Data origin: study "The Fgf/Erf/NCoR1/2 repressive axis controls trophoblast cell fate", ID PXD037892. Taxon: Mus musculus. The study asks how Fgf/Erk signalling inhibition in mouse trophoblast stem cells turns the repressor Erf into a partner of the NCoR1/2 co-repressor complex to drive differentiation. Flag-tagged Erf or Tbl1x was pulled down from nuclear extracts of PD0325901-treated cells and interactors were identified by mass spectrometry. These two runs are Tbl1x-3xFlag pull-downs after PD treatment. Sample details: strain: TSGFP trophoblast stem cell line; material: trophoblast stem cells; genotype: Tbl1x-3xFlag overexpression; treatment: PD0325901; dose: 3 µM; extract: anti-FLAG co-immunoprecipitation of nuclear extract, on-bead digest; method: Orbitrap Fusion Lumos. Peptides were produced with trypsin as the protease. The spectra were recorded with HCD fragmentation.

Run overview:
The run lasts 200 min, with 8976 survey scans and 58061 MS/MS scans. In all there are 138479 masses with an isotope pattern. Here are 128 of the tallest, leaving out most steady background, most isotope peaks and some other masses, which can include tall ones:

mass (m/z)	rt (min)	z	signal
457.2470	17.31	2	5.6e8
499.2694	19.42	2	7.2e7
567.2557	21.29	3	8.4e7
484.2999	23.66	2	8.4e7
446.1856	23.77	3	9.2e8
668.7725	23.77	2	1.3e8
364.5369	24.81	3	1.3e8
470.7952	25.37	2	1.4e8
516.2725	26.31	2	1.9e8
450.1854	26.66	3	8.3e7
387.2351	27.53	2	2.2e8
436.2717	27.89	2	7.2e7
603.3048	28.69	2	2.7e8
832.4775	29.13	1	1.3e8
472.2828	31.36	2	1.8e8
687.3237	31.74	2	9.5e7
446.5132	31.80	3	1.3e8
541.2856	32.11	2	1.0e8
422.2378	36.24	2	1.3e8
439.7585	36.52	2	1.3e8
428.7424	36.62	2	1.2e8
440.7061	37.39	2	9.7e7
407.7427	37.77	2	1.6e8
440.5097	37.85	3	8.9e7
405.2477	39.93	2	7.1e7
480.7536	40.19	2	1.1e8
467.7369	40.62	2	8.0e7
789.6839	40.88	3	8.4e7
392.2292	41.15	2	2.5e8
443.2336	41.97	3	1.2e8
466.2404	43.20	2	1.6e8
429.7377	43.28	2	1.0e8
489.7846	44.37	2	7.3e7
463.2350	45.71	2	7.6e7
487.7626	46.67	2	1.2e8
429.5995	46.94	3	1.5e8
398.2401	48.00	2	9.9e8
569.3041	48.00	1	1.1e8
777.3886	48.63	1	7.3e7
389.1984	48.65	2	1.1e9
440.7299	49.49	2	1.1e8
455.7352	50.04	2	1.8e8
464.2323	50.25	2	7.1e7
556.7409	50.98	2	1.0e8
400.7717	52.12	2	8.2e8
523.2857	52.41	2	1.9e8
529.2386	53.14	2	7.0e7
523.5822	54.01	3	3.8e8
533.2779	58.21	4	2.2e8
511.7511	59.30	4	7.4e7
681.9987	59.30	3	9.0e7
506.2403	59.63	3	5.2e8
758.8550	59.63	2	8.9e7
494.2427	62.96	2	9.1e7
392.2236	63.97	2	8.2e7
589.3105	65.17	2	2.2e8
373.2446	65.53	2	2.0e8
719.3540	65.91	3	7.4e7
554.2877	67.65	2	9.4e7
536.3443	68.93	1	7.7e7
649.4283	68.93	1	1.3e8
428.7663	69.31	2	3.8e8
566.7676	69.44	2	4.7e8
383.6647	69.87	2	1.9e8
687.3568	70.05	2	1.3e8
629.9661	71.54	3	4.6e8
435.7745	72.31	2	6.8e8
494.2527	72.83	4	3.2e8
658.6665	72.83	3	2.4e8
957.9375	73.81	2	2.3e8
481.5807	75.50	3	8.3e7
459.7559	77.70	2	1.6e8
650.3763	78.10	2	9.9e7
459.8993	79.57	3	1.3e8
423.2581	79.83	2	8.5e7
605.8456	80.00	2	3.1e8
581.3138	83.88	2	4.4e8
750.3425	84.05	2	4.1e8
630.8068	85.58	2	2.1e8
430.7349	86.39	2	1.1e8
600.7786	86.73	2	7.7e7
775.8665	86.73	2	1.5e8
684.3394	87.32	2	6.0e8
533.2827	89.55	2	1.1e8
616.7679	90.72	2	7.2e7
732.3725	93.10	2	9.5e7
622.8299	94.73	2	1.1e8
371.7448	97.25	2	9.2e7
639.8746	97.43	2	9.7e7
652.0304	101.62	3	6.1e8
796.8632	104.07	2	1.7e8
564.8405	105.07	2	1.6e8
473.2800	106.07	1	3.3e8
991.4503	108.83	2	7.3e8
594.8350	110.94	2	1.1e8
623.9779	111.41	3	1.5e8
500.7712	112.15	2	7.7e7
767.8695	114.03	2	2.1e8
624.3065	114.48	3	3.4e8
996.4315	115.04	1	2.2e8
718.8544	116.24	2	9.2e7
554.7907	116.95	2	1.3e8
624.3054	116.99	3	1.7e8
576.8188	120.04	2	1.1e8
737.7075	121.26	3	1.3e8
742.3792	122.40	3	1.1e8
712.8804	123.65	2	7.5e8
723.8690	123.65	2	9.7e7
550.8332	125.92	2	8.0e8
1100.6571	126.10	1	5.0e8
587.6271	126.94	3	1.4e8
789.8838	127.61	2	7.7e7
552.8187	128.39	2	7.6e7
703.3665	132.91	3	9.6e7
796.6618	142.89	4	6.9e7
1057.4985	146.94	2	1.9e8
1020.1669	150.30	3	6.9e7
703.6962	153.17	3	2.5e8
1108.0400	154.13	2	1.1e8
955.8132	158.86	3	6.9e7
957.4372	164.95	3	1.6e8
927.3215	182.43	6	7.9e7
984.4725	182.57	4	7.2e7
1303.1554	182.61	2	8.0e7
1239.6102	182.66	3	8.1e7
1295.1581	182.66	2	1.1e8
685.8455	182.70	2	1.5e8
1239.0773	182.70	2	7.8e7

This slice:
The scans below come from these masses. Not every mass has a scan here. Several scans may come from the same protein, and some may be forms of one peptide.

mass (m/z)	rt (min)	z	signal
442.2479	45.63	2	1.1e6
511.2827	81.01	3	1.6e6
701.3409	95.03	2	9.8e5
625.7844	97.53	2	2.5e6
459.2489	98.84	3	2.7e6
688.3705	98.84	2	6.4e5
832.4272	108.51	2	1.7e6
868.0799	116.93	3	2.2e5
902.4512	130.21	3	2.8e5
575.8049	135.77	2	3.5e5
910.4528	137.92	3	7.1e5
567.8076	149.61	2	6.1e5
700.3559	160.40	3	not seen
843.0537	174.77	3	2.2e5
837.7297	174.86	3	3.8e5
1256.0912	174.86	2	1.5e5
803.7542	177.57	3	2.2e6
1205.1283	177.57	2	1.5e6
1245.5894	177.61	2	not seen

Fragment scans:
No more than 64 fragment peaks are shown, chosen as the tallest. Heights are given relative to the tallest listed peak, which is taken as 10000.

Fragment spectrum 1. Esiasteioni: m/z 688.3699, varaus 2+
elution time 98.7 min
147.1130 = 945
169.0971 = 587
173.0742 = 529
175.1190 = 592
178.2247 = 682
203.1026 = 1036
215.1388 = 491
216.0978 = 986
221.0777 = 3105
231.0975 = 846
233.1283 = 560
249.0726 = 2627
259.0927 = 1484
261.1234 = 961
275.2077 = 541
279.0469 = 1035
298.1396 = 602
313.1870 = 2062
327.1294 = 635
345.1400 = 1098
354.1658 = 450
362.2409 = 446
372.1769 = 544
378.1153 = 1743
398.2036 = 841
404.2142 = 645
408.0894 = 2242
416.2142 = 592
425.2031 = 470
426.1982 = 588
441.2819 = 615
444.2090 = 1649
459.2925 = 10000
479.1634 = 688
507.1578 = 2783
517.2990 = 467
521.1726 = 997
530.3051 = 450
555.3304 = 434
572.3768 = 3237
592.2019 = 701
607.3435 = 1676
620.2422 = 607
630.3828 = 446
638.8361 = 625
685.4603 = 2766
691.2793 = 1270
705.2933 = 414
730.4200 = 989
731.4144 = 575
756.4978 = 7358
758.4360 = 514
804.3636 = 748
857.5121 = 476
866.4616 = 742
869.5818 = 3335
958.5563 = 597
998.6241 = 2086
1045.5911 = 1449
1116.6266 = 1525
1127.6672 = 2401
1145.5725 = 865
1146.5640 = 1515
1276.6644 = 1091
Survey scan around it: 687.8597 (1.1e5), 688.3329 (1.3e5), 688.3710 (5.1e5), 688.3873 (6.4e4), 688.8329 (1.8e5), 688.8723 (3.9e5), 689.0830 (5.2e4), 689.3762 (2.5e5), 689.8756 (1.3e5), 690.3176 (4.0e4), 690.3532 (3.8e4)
Fragment annotation:
* 147.1130 = y1 +K
* 275.2077 = y2 +K
* 362.2409 = y3 +S
* 459.2925 = y4 +P
* 572.3768 = y5 +I
* 685.4603 = y6 +I
* 756.4978 = y7 +A
* 869.5818 = y8 +I
* 998.6241 = y9 +E
* 1127.6672 = y10 +E
* 1276.6644 = y11 +C[+45.9877]
* 638.8361 = y11^2
* 249.0726 = b2 +VC[+45.9877]
* 378.1153 = b3 +E
* 507.1578 = b4 +E
* 620.2422 = b5 +I
* 691.2793 = b6 +A
* 804.3636 = b7 +I
* 441.2819 = y4-H2O
* 555.3304 = y10-H2O^2
* 221.0777 = a2
* 479.1634 = a4
* 231.0975 = internal-EE-CO
* 259.0927 = internal-EE
* 279.0469 = internal-C[+45.9877]E
* 313.1870 = internal-PSK
* 354.1658 = internal-EEI-H2O
* 372.1769 = internal-EEI
* 408.0894 = internal-C[+45.9877]EE
* 521.1726 = internal-C[+45.9877]EEI
Call: VC[+45.9877]EEIAIIPSKK 0.99
From: Small ribosomal subunit protein eS17 (Rps17, P63276)

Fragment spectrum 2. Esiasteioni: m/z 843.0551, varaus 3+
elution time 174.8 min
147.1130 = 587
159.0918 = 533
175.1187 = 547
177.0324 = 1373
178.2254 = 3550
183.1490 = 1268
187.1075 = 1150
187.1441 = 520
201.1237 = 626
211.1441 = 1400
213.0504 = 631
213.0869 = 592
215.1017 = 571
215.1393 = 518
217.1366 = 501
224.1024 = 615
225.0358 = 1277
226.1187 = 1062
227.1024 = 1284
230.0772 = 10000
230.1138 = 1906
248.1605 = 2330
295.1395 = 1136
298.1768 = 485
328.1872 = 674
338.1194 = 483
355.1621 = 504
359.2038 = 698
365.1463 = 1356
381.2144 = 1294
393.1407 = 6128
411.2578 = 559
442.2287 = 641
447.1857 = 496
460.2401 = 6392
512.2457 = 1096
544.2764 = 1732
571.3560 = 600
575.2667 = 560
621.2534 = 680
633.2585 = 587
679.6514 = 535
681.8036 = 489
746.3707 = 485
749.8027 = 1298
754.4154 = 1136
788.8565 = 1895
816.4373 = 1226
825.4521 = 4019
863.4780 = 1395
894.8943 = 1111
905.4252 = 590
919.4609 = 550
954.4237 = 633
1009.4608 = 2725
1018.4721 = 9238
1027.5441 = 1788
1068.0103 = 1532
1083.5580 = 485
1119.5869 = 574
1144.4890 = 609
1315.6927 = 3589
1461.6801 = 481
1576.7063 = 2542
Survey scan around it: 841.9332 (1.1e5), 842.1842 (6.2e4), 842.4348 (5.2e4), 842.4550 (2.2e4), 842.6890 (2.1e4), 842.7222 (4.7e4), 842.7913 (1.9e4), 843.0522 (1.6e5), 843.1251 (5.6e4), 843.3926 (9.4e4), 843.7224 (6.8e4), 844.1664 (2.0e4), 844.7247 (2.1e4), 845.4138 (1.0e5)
Fragment annotation:
* 147.1130 = y1 +K
* 248.1605 = y2 +T
* 460.2401 = y4 +PD
* 575.2667 = y5 +D
* 905.4252 = y16^2
* 1018.4721 = y18^2 +PE
* 1068.0103 = y19^2 +V
* 230.0772 = b2 +DN
* 393.1407 = b3 +Y
* 442.2287 = y4-H2O
* 213.0504 = b2-NH3
* 365.1463 = a3
* 187.1075 = internal-VS
* 213.0869 = internal-DP
* 215.1017 = internal-VD
* 227.1024 = internal-PE
Call: DNYVPEVSALDQEIIEVDPDTK, carrying a potassium ion in place of a proton (+37.956 Da) at an undetermined site 0.40
From: Small ribosomal subunit protein eS17 (Rps17, P63276), if the peptide is right

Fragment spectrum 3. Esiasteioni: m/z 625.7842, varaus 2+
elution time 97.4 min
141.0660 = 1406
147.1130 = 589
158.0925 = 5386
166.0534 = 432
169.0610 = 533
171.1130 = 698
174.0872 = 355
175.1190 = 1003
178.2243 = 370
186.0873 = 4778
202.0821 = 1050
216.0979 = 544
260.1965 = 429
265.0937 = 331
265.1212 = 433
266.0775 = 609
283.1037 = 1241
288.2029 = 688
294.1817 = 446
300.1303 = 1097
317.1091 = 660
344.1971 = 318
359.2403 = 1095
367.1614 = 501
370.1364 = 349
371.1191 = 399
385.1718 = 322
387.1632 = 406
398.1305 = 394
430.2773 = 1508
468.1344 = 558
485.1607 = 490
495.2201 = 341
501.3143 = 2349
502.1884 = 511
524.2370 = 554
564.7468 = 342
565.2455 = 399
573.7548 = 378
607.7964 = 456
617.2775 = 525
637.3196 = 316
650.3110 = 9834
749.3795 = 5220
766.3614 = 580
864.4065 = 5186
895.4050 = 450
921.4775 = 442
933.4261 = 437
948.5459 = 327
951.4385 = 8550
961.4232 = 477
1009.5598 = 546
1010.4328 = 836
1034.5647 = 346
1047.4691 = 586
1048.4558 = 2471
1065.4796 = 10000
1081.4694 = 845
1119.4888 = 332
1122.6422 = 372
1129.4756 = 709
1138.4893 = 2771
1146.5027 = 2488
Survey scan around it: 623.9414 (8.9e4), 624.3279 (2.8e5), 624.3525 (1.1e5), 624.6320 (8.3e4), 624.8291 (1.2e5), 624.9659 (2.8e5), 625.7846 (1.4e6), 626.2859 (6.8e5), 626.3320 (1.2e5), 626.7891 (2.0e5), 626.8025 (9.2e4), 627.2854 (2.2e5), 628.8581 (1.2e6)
Fragment annotation:
* 175.1190 = y1 +R
* 288.2029 = y2 +L
* 359.2403 = y3 +A
* 430.2773 = y4 +A
* 501.3143 = y5 +A
* 650.3110 = y6 +C[+45.9877]
* 749.3795 = y7 +V
* 864.4065 = y8 +D
* 951.4385 = y9 +S
* 1065.4796 = y10 +N
* 186.0873 = b2 +NA
* 300.1303 = b3 +N
* 387.1632 = b4 +S
* 502.1884 = b5 +D
* 933.4261 = y9-H2O
* 1047.4691 = y10-H2O
* 1048.4558 = y10-NH3
* 524.2370 = y10-H2O^2
* 1119.4888 = y11-NH3
* 169.0610 = b2-NH3
* 283.1037 = b3-NH3
* 370.1364 = b4-NH3
* 485.1607 = b5-NH3
* 158.0925 = a2
* 617.2775 = parent-NH3^2
* 174.0872 = internal-NS-CO
* 202.0821 = internal-NS
* 317.1091 = internal-NSD
Call: NANSDVC[+45.9877]AAALR 0.99
From: Proline-, glutamic acid- and leucine-rich protein 1 (Pelp1, Q9DBD5)
Probable co-eluting peptide: IGADEEIDDFK [z=2] - y1 147.1130, b2 171.1130, y2 294.1817, y5 637.3196, y6 766.3614, y7 895.4050, y8 1010.4328, y9 1081.4694, y10 1138.4893

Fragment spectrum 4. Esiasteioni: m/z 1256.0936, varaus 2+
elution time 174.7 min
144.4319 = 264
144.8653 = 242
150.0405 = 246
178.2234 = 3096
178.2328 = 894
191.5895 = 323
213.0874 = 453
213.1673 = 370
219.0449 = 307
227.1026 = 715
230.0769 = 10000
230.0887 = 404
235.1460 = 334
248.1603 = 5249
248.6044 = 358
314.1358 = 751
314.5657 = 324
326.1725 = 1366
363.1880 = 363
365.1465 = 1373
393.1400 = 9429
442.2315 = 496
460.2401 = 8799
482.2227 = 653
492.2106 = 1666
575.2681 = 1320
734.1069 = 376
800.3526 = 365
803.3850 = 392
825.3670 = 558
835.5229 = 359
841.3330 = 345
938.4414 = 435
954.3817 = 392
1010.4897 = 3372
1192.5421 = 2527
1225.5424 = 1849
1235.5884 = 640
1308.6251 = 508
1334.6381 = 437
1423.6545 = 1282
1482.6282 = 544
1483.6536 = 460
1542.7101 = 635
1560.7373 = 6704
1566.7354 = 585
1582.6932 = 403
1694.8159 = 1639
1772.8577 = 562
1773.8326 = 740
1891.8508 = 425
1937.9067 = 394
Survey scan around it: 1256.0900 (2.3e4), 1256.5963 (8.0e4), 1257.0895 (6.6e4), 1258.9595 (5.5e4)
Fragment annotation:
* 248.1603 = y2 +TK
* 363.1880 = y3 +D
* 460.2401 = y4 +P
* 575.2681 = y5 +D
* 825.3670 = y7 +E[+21.9819]V
* 938.4414 = y8 +I
* 1308.6251 = y11 +QEI
* 1423.6545 = y12 +D
* 1694.8159 = y15 +SAL
* 1010.4897 = y18^2 +PEV
* 230.0769 = b2 +DN
* 393.1400 = b3 +Y
* 492.2106 = b4 +V
* 442.2315 = y4-H2O
* 800.3526 = b7-NH3
* 365.1465 = a3
* 213.0874 = internal-DP
* 227.1026 = internal-PE
* 314.1358 = internal-PDT
* 326.1725 = internal-VPE
Call: DNYVPEVSALDQEIIEVDPDTK + a sodium ion in place of a proton (+21.982 Da) (site open) 0.90
From: Small ribosomal subunit protein eS17 (Rps17, P63276)

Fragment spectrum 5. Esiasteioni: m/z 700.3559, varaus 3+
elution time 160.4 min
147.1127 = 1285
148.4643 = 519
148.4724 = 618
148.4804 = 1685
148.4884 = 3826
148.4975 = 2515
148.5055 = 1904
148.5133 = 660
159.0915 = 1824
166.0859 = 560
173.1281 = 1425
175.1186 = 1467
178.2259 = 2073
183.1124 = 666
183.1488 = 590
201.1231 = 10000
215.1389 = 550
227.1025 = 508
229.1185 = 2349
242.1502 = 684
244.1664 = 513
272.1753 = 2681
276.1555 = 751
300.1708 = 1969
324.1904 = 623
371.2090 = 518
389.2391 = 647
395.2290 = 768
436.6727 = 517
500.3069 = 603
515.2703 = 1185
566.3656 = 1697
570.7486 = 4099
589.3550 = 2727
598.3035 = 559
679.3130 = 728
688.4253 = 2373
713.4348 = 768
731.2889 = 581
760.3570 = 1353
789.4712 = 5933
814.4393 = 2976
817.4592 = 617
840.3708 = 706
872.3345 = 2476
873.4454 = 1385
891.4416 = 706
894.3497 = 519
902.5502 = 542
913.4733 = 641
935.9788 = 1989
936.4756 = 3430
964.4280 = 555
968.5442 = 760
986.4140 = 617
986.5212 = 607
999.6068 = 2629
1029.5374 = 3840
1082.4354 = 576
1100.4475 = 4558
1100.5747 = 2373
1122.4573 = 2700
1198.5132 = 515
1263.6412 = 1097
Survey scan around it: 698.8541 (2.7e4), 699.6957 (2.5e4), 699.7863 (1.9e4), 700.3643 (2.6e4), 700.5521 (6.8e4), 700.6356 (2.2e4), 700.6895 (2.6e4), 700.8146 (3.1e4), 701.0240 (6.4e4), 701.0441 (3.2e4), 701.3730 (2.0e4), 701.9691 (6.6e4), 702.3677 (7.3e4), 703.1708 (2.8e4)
Fragment annotation:
* 147.1127 = y1 +K
* 276.1555 = y2 +E
* 389.2391 = y3 +I
* 589.3550 = y5 +SL
* 688.4253 = y6 +V
* 789.4712 = y7 +T
* 902.5502 = y8 +L
* 999.6068 = y9 +P
* 500.3069 = y9^2
* 1263.6412 = y11 +C[+45.9877]D
* 935.9788 = y16^2
* 229.1185 = b2 +DI
* 1100.4475 = b9
* 1082.4354 = b9-H2O
* 201.1231 = a2
* 936.4756 = y16^2 isotope
Call: DITQQHLC[+45.9877]DPLTVSLIEK 0.99
From: Germinal-center associated nuclear protein (Mcm3ap, Q9WUU9)

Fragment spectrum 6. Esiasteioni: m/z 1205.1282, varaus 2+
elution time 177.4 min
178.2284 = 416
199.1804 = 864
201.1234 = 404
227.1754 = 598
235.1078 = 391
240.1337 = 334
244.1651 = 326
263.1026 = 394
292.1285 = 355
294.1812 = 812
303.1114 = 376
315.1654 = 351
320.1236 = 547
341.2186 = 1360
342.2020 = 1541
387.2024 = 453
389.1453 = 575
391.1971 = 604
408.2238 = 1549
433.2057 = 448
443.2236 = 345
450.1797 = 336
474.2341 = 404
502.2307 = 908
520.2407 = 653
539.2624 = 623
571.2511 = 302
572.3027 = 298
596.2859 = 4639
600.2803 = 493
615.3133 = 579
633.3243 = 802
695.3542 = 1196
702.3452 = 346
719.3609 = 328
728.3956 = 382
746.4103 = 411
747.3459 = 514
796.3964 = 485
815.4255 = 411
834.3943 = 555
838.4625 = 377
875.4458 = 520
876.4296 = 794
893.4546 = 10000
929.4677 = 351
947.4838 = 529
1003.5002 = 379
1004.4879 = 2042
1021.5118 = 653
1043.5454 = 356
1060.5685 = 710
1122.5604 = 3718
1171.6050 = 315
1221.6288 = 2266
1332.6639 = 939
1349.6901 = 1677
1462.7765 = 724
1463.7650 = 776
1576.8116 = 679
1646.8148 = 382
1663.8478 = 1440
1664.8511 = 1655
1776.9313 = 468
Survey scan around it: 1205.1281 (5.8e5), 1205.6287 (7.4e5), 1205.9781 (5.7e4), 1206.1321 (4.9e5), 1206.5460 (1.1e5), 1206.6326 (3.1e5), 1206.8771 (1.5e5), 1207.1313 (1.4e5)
Fragment annotation:
* 294.1812 = y2 +FK
* 408.2238 = y3 +N
* 539.2624 = y4 +M
* 596.2859 = y5 +G
* 695.3542 = y6 +V
* 796.3964 = y7 +T
* 893.4546 = y8 +P
* 1021.5118 = y9 +Q
* 1122.5604 = y10 +T
* 1221.6288 = y11 +V
* 1349.6901 = y12 +Q
* 1462.7765 = y13 +L
* 1576.8116 = y14 +N
* 1663.8478 = y15 +S
* 1776.9313 = y16 +L
* 227.1754 = b2 +LL
* 342.2020 = b3 +D
* 633.3243 = b6 +FGS
* 746.4103 = b7 +L
* 947.4838 = b9 +SN
* 1060.5685 = b10 +L
* 391.1971 = y3-NH3
* 875.4458 = y8-H2O
* 876.4296 = y8-NH3
* 1003.5002 = y9-H2O
* 1004.4879 = y9-NH3
* 1332.6639 = y12-NH3
* 1646.8148 = y15-NH3
* 615.3133 = b6-H2O
* 728.3956 = b7-H2O
* 815.4255 = b8-H2O
* 929.4677 = b9-H2O
* 1043.5454 = b10-NH3
* 1171.6050 = b11-NH3
* 199.1804 = a2
* 201.1234 = internal-SL
* 235.1078 = internal-DF-CO
* 263.1026 = internal-DF
* 292.1285 = internal-FGS
* 303.1114 = internal-GMN
* 315.1654 = internal-LSN
* 320.1236 = internal-DFG
* 341.2186 = internal-LQV
* 433.2057 = internal-LDFG
* 443.2236 = internal-SNLQ
* 450.1797 = internal-GMNF
* 600.2803 = internal-PTVGMN
* 1664.8511 = y15 isotope
Call: LLDFGSLSNLQVTQPTVGMNFK 0.99
From: Small ribosomal subunit protein eS17 (Rps17, P63276)

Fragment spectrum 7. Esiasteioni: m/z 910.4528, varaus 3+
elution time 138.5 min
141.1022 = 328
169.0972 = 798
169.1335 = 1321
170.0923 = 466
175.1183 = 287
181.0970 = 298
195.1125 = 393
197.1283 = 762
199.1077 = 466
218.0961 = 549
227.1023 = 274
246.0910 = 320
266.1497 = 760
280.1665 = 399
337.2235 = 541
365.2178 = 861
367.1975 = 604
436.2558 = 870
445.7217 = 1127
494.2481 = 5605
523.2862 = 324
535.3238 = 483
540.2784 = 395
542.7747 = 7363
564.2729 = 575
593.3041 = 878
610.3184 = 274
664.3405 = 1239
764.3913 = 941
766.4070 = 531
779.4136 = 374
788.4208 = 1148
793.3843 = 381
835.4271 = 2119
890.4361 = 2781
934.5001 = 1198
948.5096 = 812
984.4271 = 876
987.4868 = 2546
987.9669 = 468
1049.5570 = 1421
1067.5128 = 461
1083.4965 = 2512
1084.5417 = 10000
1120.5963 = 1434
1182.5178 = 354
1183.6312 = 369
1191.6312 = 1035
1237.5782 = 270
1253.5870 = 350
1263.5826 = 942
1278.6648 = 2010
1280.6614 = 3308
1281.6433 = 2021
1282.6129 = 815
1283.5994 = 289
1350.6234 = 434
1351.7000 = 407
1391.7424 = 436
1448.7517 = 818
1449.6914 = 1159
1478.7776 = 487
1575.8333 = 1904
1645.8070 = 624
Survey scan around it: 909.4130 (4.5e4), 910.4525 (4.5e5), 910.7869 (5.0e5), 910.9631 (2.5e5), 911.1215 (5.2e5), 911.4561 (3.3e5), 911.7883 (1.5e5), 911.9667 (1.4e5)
Fragment annotation:
* 175.1183 = y1 +R
* 593.3041 = y5
* 664.3405 = y6 +A
* 793.3843 = y7 +E
* 890.4361 = y8 +P
* 445.7217 = y8^2
* 987.4868 = y9 +P
* 494.2481 = y9^2
* 1084.5417 = y10 +P
* 542.7747 = y10^2
* 1280.6614 = y12 +PV
* 1351.7000 = y13 +A
* 1448.7517 = y14 +P
* 197.1283 = b2 +VP
* 535.3238 = b5 +PLQ
* 766.4070 = b8 +SSG
* 934.5001 = b10 +PA
* 1083.4965 = b11 +C[+45.9877]
* 1449.6914 = b15
* 1645.8070 = b17 +PV
* 1067.5128 = y10-NH3
* 1263.5826 = b13-H2O
* 169.1335 = a2
* 141.1022 = internal-PA-CO
* 169.0972 = internal-PA
* 181.0970 = internal-PT-H2O
* 195.1125 = internal-PP
* 199.1077 = internal-PT
* 227.1023 = internal-PE
* 266.1497 = internal-PAP
* 365.2178 = internal-PAPV
* 367.1975 = internal-PTPA
* 436.2558 = internal-PPLQ
* 523.2862 = internal-PPLQS
* 610.3184 = internal-PPLQSS
Call: VPPLQSSGPAC[+45.9877]PTPAPVPPPEAPSSFR 0.99
From: Proline-, glutamic acid- and leucine-rich protein 1 (Pelp1, Q9DBD5)

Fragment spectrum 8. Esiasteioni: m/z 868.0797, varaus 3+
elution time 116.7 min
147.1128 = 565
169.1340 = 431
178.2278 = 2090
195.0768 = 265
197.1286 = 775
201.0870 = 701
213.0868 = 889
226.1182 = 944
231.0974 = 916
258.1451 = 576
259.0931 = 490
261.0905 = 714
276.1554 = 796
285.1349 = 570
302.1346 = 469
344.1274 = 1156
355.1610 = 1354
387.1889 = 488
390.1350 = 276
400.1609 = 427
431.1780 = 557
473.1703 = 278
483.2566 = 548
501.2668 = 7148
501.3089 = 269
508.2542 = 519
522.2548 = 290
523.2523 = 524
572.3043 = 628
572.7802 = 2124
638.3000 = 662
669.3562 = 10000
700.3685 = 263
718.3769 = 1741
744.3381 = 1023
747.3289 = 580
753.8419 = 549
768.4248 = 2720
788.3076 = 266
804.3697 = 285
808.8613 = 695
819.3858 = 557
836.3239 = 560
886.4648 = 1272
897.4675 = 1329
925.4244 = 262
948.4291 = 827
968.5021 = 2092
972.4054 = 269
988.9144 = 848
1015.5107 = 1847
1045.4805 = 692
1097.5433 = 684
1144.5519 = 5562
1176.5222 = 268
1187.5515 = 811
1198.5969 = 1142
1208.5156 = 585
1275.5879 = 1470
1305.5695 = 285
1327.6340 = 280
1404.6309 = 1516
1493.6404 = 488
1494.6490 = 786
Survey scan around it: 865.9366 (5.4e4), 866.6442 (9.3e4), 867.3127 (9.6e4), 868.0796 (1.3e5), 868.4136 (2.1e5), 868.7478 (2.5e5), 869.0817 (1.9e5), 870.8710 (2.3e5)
Fragment annotation:
* 147.1128 = y1 +K
* 276.1554 = y2 +E
* 501.2668 = y4 +PQ
* 572.3043 = y5 +A
* 669.3562 = y6 +P
* 768.4248 = y7 +V
* 897.4675 = y8 +E
* 968.5021 = y9 +A
* 1097.5433 = y10 +E
* 1198.5969 = y11 +T
* 1327.6340 = y12 +E
* 197.1286 = b2 +VP
* 718.3769 = b7
* 886.4648 = b9 +PA
* 1015.5107 = b10 +E
* 1144.5519 = b11 +E
* 1275.5879 = b12 +M
* 1404.6309 = b13 +E
* 258.1451 = y2-H2O
* 387.1889 = y3-NH3
* 483.2566 = y4-H2O
* 700.3685 = b7-H2O
* 169.1340 = a2
* 201.0870 = internal-AE
* 213.0868 = internal-ET-H2O
* 226.1182 = internal-PQ
* 231.0974 = internal-ET
* 259.0931 = internal-EE
* 261.0905 = internal-EM
* 302.1346 = internal-TEA
* 355.1610 = internal-PQE
* 390.1350 = internal-EEM
* 431.1780 = internal-ETEA
* 522.2548 = internal-PPPET
* 523.2523 = internal-PAPQE
Call: VPPPPETPAEEMETEAEVPAPQEK 0.90 or PVPPPETPAEEMETEAEVPAPQEK 0.05
These differ by one swap of neighbours.
From: Proline-, glutamic acid- and leucine-rich protein 1 (Pelp1, Q9DBD5)

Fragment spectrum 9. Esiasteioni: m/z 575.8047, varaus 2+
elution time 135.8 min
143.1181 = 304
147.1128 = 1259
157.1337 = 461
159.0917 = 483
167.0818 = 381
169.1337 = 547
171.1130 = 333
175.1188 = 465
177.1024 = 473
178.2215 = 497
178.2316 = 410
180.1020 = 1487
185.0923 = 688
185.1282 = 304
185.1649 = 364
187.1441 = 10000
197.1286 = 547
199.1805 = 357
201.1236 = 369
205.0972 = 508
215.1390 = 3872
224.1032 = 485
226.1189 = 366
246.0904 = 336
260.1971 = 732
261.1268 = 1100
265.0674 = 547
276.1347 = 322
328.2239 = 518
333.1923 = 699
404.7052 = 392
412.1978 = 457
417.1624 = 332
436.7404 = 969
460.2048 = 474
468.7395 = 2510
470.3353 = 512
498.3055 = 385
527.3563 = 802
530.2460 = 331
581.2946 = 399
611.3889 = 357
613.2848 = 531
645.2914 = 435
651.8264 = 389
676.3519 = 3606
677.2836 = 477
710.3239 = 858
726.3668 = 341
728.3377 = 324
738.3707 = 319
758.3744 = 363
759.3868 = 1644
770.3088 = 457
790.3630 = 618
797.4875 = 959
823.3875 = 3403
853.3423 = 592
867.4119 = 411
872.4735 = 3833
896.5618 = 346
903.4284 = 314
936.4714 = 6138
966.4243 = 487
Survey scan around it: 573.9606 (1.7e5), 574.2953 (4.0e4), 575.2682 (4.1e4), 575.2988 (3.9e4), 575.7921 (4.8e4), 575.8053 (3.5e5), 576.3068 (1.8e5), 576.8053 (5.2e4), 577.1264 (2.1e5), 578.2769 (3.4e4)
Fragment annotation:
* 147.1128 = y1 +K
* 260.1971 = y2 +I
* 470.3353 = y4 +PL
* 527.3563 = y5 +G
* 676.3519 = y6 +C[+45.9877]
* 823.3875 = y7 +M[+15.9949]
* 412.1978 = y7^2
* 936.4714 = y8 +L
* 468.7395 = y8^2
* 215.1390 = b2 +TI
* 328.2239 = b3 +L
* 759.3868 = y7-CH4SO
* 872.4735 = y8-CH4SO
* 436.7404 = y8-CH4SO^2
* 197.1286 = b2-H2O
* 187.1441 = a2
* 261.1268 = internal-LM[+15.9949]
* 417.1624 = internal-C[+45.9877]GPL
Call: TILM[+15.9949]C[+45.9877]GPLIK 0.99
From: Proline-, glutamic acid- and leucine-rich protein 1 (Pelp1, Q9DBD5)

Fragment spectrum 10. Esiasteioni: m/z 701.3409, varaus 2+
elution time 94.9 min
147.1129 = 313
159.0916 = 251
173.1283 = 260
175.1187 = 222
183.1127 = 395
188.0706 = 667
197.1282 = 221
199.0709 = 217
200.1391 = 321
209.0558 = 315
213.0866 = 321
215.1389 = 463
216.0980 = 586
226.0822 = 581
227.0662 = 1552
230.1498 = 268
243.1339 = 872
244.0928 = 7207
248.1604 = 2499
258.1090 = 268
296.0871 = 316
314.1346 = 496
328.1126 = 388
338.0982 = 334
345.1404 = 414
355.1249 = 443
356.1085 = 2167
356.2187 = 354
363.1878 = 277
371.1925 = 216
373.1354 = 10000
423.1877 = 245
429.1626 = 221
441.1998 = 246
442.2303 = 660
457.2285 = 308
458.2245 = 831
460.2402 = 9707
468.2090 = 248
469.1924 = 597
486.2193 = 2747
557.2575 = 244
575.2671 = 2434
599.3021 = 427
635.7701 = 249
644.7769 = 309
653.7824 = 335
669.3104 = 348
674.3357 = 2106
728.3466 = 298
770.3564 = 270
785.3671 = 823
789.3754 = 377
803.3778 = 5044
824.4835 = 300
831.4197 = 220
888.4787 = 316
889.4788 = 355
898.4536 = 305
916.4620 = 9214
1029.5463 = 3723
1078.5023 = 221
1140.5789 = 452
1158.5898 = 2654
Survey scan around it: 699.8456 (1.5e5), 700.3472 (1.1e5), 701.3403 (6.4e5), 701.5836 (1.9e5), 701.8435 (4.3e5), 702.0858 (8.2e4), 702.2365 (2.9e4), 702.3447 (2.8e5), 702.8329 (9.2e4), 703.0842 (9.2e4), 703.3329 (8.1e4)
Relative to scan 4, the neutral mass is about 1109.51 Da lighter. The peaks in common include that scan's y2, y3, y4 and y5.
Fragment annotation:
* 147.1129 = y1 +K
* 248.1604 = y2 +T
* 363.1878 = y3 +D
* 460.2402 = y4 +P
* 575.2671 = y5 +D
* 674.3357 = y6 +V
* 803.3778 = y7 +E
* 916.4620 = y8 +I
* 1029.5463 = y9 +I
* 1158.5898 = y10 +E
* 244.0928 = b2 +DQ
* 373.1354 = b3 +E
* 486.2193 = b4 +I
* 599.3021 = b5 +I
* 728.3466 = b6 +E
* 230.1498 = y2-H2O
* 442.2303 = y4-H2O
* 557.2575 = y5-H2O
* 785.3671 = y7-H2O
* 898.4536 = y8-H2O
* 1140.5789 = y10-H2O
* 226.0822 = b2-H2O
* 227.0662 = b2-NH3
* 355.1249 = b3-H2O
* 356.1085 = b3-NH3
* 468.2090 = b4-H2O
* 469.1924 = b4-NH3
* 216.0980 = a2
* 345.1404 = a3
* 458.2245 = a4
* 213.0866 = internal-DP
* 215.1389 = internal-EI-CO
* 243.1339 = internal-EI
* 258.1090 = internal-QE
* 314.1346 = internal-PDT
* 328.1126 = internal-DPD
* 356.2187 = internal-EII
* 371.1925 = internal-QEI
* 429.1626 = internal-DPDT
* 441.1998 = internal-EVDP
* 457.2285 = internal-IEVD
Call: DQEIIEVDPDTK 0.99
From: Small ribosomal subunit protein eS17 (Rps17, P63276)

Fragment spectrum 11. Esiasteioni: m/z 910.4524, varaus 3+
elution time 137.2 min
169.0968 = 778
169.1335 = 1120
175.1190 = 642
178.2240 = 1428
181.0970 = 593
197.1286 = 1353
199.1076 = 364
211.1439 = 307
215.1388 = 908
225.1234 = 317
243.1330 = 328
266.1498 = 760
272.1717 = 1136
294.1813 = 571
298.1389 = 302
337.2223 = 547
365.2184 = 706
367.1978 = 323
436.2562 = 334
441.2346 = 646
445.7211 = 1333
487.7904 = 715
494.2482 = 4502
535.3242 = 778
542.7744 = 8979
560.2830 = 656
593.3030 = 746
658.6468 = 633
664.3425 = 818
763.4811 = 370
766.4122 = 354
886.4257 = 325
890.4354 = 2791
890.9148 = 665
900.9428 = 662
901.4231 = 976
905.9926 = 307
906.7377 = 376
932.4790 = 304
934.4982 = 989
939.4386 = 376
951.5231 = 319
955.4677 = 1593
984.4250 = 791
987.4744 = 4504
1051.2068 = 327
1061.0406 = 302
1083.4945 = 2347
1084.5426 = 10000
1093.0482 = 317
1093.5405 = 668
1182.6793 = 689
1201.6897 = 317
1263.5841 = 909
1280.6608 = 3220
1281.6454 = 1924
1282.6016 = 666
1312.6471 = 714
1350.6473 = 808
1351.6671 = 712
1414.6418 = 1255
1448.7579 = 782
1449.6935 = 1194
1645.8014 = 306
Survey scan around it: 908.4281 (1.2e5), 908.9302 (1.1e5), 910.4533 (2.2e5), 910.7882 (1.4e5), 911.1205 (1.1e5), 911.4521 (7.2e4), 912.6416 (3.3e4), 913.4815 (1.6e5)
Same precursor as scan 7. Recurring here: that scan's y6, y8, y8^2, y9^2, y10, y10^2, y12 and y14.
Fragment annotation:
* 175.1190 = y1 +R
* 593.3030 = y5
* 664.3425 = y6 +A
* 890.4354 = y8 +PE
* 445.7211 = y8^2
* 494.2482 = y9^2 +P
* 1084.5426 = y10 +P
* 542.7744 = y10^2
* 1280.6608 = y12 +PV
* 1448.7579 = y14 +PA
* 197.1286 = b2 +VP
* 294.1813 = b3 +P
* 535.3242 = b5 +LQ
* 766.4122 = b8 +SSG
* 934.4982 = b10 +PA
* 1083.4945 = b11 +C[+45.9877]
* 1449.6935 = b15
* 1645.8014 = b17 +PV
* 1263.5841 = b13-H2O
* 169.1335 = a2
* 169.0968 = internal-PA
* 181.0970 = internal-PT-H2O
* 199.1076 = internal-PT
* 211.1439 = internal-PL
* 266.1498 = internal-PAP
* 298.1389 = internal-PEA
* 365.2184 = internal-PAPV
* 367.1978 = internal-PTPA
* 436.2562 = internal-PPLQ
Call: VPPLQSSGPAC[+45.9877]PTPAPVPPPEAPSSFR 0.99
From: Proline-, glutamic acid- and leucine-rich protein 1 (Pelp1, Q9DBD5)

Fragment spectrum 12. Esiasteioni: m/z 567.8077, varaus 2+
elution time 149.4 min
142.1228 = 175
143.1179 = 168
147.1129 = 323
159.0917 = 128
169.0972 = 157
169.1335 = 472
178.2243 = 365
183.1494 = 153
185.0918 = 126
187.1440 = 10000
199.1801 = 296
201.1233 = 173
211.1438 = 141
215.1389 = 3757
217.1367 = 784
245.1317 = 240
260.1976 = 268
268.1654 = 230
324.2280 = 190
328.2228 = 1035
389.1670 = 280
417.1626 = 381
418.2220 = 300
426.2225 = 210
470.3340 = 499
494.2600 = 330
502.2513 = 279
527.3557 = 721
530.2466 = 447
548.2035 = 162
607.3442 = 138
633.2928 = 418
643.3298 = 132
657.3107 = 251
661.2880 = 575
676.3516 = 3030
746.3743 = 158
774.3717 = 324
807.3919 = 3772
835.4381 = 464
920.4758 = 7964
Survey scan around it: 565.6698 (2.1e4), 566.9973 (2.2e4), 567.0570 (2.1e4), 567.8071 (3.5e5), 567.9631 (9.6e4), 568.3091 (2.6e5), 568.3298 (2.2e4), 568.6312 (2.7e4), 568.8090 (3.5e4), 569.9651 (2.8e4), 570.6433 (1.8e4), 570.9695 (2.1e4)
Compared with scan 9, this peptide measures about 15.99 Da lighter. The peaks in common include that scan's b2, b3, y1, y2, y4, y5 and y6. Shifted by that mass: scan 9's y7 to 807.3919, y8 to 920.4758.
Fragment annotation:
* 147.1129 = y1 +K
* 260.1976 = y2 +I
* 470.3340 = y4 +PL
* 527.3557 = y5 +G
* 676.3516 = y6 +C[+45.9877]
* 807.3919 = y7 +M
* 920.4758 = y8 +L
* 215.1389 = b2 +TI
* 328.2228 = b3 +L
* 187.1440 = a2
* 183.1494 = internal-PL-CO
* 211.1438 = internal-PL
* 217.1367 = internal-LM-CO
* 245.1317 = internal-LM
* 268.1654 = internal-GPL
* 324.2280 = internal-PLI
* 417.1626 = internal-C[+45.9877]GPL
Call: TILMC[+45.9877]GPLIK 0.99
From: Proline-, glutamic acid- and leucine-rich protein 1 (Pelp1, Q9DBD5)

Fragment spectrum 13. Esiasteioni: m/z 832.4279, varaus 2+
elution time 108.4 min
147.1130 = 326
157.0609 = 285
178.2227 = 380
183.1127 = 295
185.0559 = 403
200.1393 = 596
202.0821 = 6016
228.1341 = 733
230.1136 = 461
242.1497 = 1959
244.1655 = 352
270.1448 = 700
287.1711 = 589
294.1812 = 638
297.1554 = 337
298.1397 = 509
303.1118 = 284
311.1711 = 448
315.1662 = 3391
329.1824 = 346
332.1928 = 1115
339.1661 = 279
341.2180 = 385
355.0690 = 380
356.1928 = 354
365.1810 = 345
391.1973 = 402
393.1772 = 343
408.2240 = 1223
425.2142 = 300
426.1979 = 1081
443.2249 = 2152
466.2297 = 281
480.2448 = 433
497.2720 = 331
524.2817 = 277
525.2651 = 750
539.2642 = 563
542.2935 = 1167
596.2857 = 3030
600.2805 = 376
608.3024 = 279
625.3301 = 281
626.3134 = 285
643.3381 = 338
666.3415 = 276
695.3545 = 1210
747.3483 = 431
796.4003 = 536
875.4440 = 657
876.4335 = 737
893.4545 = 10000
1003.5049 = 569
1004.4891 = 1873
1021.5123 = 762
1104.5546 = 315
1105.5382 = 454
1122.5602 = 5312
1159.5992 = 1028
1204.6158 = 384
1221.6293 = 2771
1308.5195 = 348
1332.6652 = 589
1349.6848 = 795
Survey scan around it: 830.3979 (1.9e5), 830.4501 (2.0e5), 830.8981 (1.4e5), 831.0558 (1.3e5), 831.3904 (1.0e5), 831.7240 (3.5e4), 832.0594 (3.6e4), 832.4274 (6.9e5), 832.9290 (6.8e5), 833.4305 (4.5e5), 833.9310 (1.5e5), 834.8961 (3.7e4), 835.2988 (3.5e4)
Compared with scan 6, this peptide measures about 745.40 Da lighter. The peaks in common include that scan's y5, y6, y7, y8, y9, y10, y11 and y12. Shifted by that mass: that scan's b9 to 202.0821 (b2 here), b10 to 315.1662 (b3 here).
Fragment annotation:
* 147.1130 = y1 +K
* 294.1812 = y2 +F
* 408.2240 = y3 +N
* 539.2642 = y4 +M
* 596.2857 = y5 +G
* 695.3545 = y6 +V
* 796.4003 = y7 +T
* 893.4545 = y8 +P
* 1021.5123 = y9 +Q
* 1122.5602 = y10 +T
* 1221.6293 = y11 +V
* 1349.6848 = y12 +Q
* 202.0821 = b2 +SN
* 315.1662 = b3 +L
* 443.2249 = b4 +Q
* 542.2935 = b5 +V
* 643.3381 = b6 +T
* 391.1973 = y3-NH3
* 875.4440 = y8-H2O
* 876.4335 = y8-NH3
* 1003.5049 = y9-H2O
* 1004.4891 = y9-NH3
* 1104.5546 = y10-H2O
* 1105.5382 = y10-NH3
* 1332.6652 = y12-NH3
* 666.3415 = y12-H2O^2
* 185.0559 = b2-NH3
* 297.1554 = b3-H2O
* 298.1397 = b3-NH3
* 425.2142 = b4-H2O
* 426.1979 = b4-NH3
* 524.2817 = b5-H2O
* 525.2651 = b5-NH3
* 625.3301 = b6-H2O
* 626.3134 = b6-NH3
* 287.1711 = a3
* 200.1393 = internal-NL-CO
* 228.1341 = internal-NL
* 230.1136 = internal-TQ
* 242.1497 = internal-LQ
* 303.1118 = internal-GMN
* 311.1711 = internal-QVT-H2O
* 329.1824 = internal-QVT
* 341.2180 = internal-LQV
* 356.1928 = internal-NLQ
* 600.2805 = internal-PTVGMN
Call: SNLQVTQPTVGMNFK 0.99
From: Small ribosomal subunit protein eS17 (Rps17, P63276)

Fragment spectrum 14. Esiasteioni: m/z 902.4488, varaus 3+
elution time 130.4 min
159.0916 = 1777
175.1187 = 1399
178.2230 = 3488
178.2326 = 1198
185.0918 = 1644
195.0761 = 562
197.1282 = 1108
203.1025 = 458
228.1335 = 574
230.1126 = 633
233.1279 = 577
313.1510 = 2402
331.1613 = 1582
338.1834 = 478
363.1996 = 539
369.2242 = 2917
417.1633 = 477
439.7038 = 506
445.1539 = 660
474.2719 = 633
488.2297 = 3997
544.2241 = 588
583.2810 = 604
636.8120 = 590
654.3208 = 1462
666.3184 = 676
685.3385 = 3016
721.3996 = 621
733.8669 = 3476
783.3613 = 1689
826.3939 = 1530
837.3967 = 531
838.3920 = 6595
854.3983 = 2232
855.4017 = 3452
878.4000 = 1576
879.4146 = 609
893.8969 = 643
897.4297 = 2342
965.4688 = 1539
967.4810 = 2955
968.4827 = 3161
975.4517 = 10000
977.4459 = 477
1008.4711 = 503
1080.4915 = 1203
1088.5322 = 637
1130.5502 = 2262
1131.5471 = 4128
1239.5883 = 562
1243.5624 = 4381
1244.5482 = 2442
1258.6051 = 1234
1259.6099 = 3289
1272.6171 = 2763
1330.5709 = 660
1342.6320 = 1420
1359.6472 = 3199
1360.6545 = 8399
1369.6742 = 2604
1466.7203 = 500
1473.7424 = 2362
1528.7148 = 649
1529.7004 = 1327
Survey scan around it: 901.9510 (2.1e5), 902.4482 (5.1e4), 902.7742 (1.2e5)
Fragment annotation:
* 175.1187 = y1 +R
* 666.3184 = y6
* 878.4000 = y8 +PD
* 439.7038 = y8^2
* 975.4517 = y9 +P
* 488.2297 = y9^2
* 1088.5322 = y10 +I
* 1272.6171 = y12 +PS
* 636.8120 = y12^2
* 1369.6742 = y13 +P
* 685.3385 = y13^2
* 1466.7203 = y14 +P
* 733.8669 = y14^2
* 826.3939 = b9
* 897.4297 = b10 +A
* 1239.5883 = b14
* 879.4146 = b10-H2O
* 313.1510 = internal-APSG
Call: AGSGEDPVLAPSGTPPPSIPPDETFGGR 0.90
From: Proline-, glutamic acid- and leucine-rich protein 1 (Pelp1, Q9DBD5)

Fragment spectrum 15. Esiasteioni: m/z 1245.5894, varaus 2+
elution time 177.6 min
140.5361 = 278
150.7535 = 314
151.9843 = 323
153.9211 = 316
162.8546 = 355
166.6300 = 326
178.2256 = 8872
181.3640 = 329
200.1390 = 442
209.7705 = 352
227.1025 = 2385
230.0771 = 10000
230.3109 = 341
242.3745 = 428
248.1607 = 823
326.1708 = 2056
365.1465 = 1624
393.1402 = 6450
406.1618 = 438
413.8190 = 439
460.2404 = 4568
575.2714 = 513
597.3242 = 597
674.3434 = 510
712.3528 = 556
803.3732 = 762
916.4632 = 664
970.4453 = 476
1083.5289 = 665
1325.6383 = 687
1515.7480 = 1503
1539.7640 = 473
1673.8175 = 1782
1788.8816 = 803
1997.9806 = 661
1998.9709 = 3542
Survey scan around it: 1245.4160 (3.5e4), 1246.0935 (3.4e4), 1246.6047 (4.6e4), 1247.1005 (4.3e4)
Against scan 4, the neutral mass is about 21.01 Da lighter. Shared peaks include that scan's b2, b3, y2, y4 and y5. Moved by the same mass: that scan's y15 to 1673.8175.
Fragment annotation:
* 248.1607 = y2 +TK
* 460.2404 = y4 +PD
* 575.2714 = y5 +D
* 674.3434 = y6 +V
* 803.3732 = y7 +E
* 916.4632 = y8 +I
* 1515.7480 = y13
* 1673.8175 = y15 +SA
* 1998.9709 = y18 +PEV
* 230.0771 = b2 +DN
* 393.1402 = b3 +Y
* 365.1465 = a3
* 227.1025 = internal-PE
* 326.1708 = internal-VPE
* 597.3242 = internal-PEVSAL
Call: DNYVPEVSALDQ[+0.9840]EIIEVDPDTK 0.90
From: Small ribosomal subunit protein eS17 (Rps17, P63276)

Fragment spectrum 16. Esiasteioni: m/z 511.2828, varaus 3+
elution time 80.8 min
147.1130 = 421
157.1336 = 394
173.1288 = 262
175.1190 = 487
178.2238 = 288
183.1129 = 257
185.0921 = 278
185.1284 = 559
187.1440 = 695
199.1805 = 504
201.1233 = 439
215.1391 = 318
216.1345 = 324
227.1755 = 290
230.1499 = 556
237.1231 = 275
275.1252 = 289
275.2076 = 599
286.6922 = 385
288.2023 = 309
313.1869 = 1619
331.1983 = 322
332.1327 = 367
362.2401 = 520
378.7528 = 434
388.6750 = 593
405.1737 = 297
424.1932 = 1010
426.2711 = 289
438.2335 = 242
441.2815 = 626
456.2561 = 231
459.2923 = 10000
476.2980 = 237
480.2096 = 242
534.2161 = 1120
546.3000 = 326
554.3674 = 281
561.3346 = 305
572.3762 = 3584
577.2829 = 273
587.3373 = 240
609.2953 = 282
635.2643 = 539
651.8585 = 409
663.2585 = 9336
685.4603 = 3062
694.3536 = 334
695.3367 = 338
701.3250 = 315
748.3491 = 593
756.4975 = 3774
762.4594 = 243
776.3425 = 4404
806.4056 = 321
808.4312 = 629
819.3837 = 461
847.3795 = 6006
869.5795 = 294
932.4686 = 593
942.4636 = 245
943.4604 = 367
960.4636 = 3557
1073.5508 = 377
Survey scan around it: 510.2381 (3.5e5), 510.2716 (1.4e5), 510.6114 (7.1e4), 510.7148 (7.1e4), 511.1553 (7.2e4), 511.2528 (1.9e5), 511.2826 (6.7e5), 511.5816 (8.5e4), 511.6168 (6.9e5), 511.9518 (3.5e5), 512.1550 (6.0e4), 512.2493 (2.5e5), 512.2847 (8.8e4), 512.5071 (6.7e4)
Against scan 1, the neutral mass is about 156.10 Da heavier. Recurring here: scan 1's y1, y2, y3, y4, y5, y6, y7 and y8. Moved by the same mass: that scan's b2 to 405.1737 (b3 here), b3 to 534.2161 (b4 here), b4 to 663.2585 (b5 here), b5 to 776.3425 (b6 here), b6 to 847.3795 (b7 here).
Fragment annotation:
* 147.1130 = y1 +K
* 275.2076 = y2 +K
* 362.2401 = y3 +S
* 459.2923 = y4 +P
* 230.1499 = y4^2
* 572.3762 = y5 +I
* 286.6922 = y5^2
* 685.4603 = y6 +I
* 756.4975 = y7 +A
* 378.7528 = y7^2
* 869.5795 = y8 +I
* 405.1737 = b3 +RVC[+45.9877]
* 534.2161 = b4 +E
* 663.2585 = b5 +E
* 332.1327 = b5^2
* 776.3425 = b6 +I
* 388.6750 = b6^2
* 847.3795 = b7 +A
* 424.1932 = b7^2
* 960.4636 = b8 +I
* 1073.5508 = b9 +I
* 441.2815 = y4-H2O
* 554.3674 = y5-H2O
* 635.2643 = a5
* 748.3491 = a6
* 819.3837 = a7
* 932.4686 = a8
* 157.1336 = internal-IA-CO
* 185.0921 = internal-PS
* 185.1284 = internal-IA
* 199.1805 = internal-II-CO
* 216.1345 = internal-SK
* 227.1755 = internal-II
* 313.1869 = internal-PSK
* 426.2711 = internal-IPSK
Call: RVC[+45.9877]EEIAIIPSKK 0.99
From: Small ribosomal subunit protein eS17 (Rps17, P63276)

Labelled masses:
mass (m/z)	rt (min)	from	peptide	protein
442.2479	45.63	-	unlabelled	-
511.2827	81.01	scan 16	RVC[+45.9877]EEIAIIPSKK	Rps17
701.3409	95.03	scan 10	DQEIIEVDPDTK	Rps17
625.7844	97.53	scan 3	NANSDVC[+45.9877]AAALR	Pelp1
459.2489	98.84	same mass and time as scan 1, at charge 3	VC[+45.9877]EEIAIIPSKK	Rps17
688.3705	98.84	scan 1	VC[+45.9877]EEIAIIPSKK	Rps17
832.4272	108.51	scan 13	SNLQVTQPTVGMNFK	Rps17
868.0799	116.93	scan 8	VPPPPETPAEEMETEAEVPAPQEK	Pelp1
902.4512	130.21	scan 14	AGSGEDPVLAPSGTPPPSIPPDETFGGR	Pelp1
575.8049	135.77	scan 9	TILM[+15.9949]C[+45.9877]GPLIK	Pelp1
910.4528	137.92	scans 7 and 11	VPPLQSSGPAC[+45.9877]PTPAPVPPPEAPSSFR	Pelp1
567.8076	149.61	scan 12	TILMC[+45.9877]GPLIK	Pelp1
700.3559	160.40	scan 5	DITQQHLC[+45.9877]DPLTVSLIEK	Mcm3ap
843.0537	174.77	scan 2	DNYVPEVSALDQEIIEVDPDTK plus a potassium ion in place of a proton (+37.956 Da), site not determined (only a guess)	Rps17, if the peptide is right
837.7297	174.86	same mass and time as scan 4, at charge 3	DNYVPEVSALDQEIIEVDPDTK plus a sodium ion in place of a proton (+21.982 Da), site not determined	Rps17
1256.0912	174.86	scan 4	DNYVPEVSALDQEIIEVDPDTK with a sodium ion in place of a proton (+21.982 Da) (unlocalised)	Rps17
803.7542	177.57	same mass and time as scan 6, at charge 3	LLDFGSLSNLQVTQPTVGMNFK	Rps17
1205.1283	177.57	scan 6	LLDFGSLSNLQVTQPTVGMNFK	Rps17
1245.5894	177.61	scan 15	DNYVPEVSALDQ[+0.9840]EIIEVDPDTK	Rps17

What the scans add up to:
- Scans 1, 4, 6, 10, 13, 15 and 16: 6 peptides of Small ribosomal subunit protein eS17 (Rps17, P63276). These scans cover residues 33-45, 82-103 and 108-129 of its 135 residues. Scan 2 may belong here too.
- Scans 3, 7, 8, 9, 11, 12 and 14: 5 peptides of Proline-, glutamic acid- and leucine-rich protein 1 (Pelp1, Q9DBD5). These scans cover residues 517-528, 533-542, 636-662, 738-765 and 1070-1093 of its 1123 residues.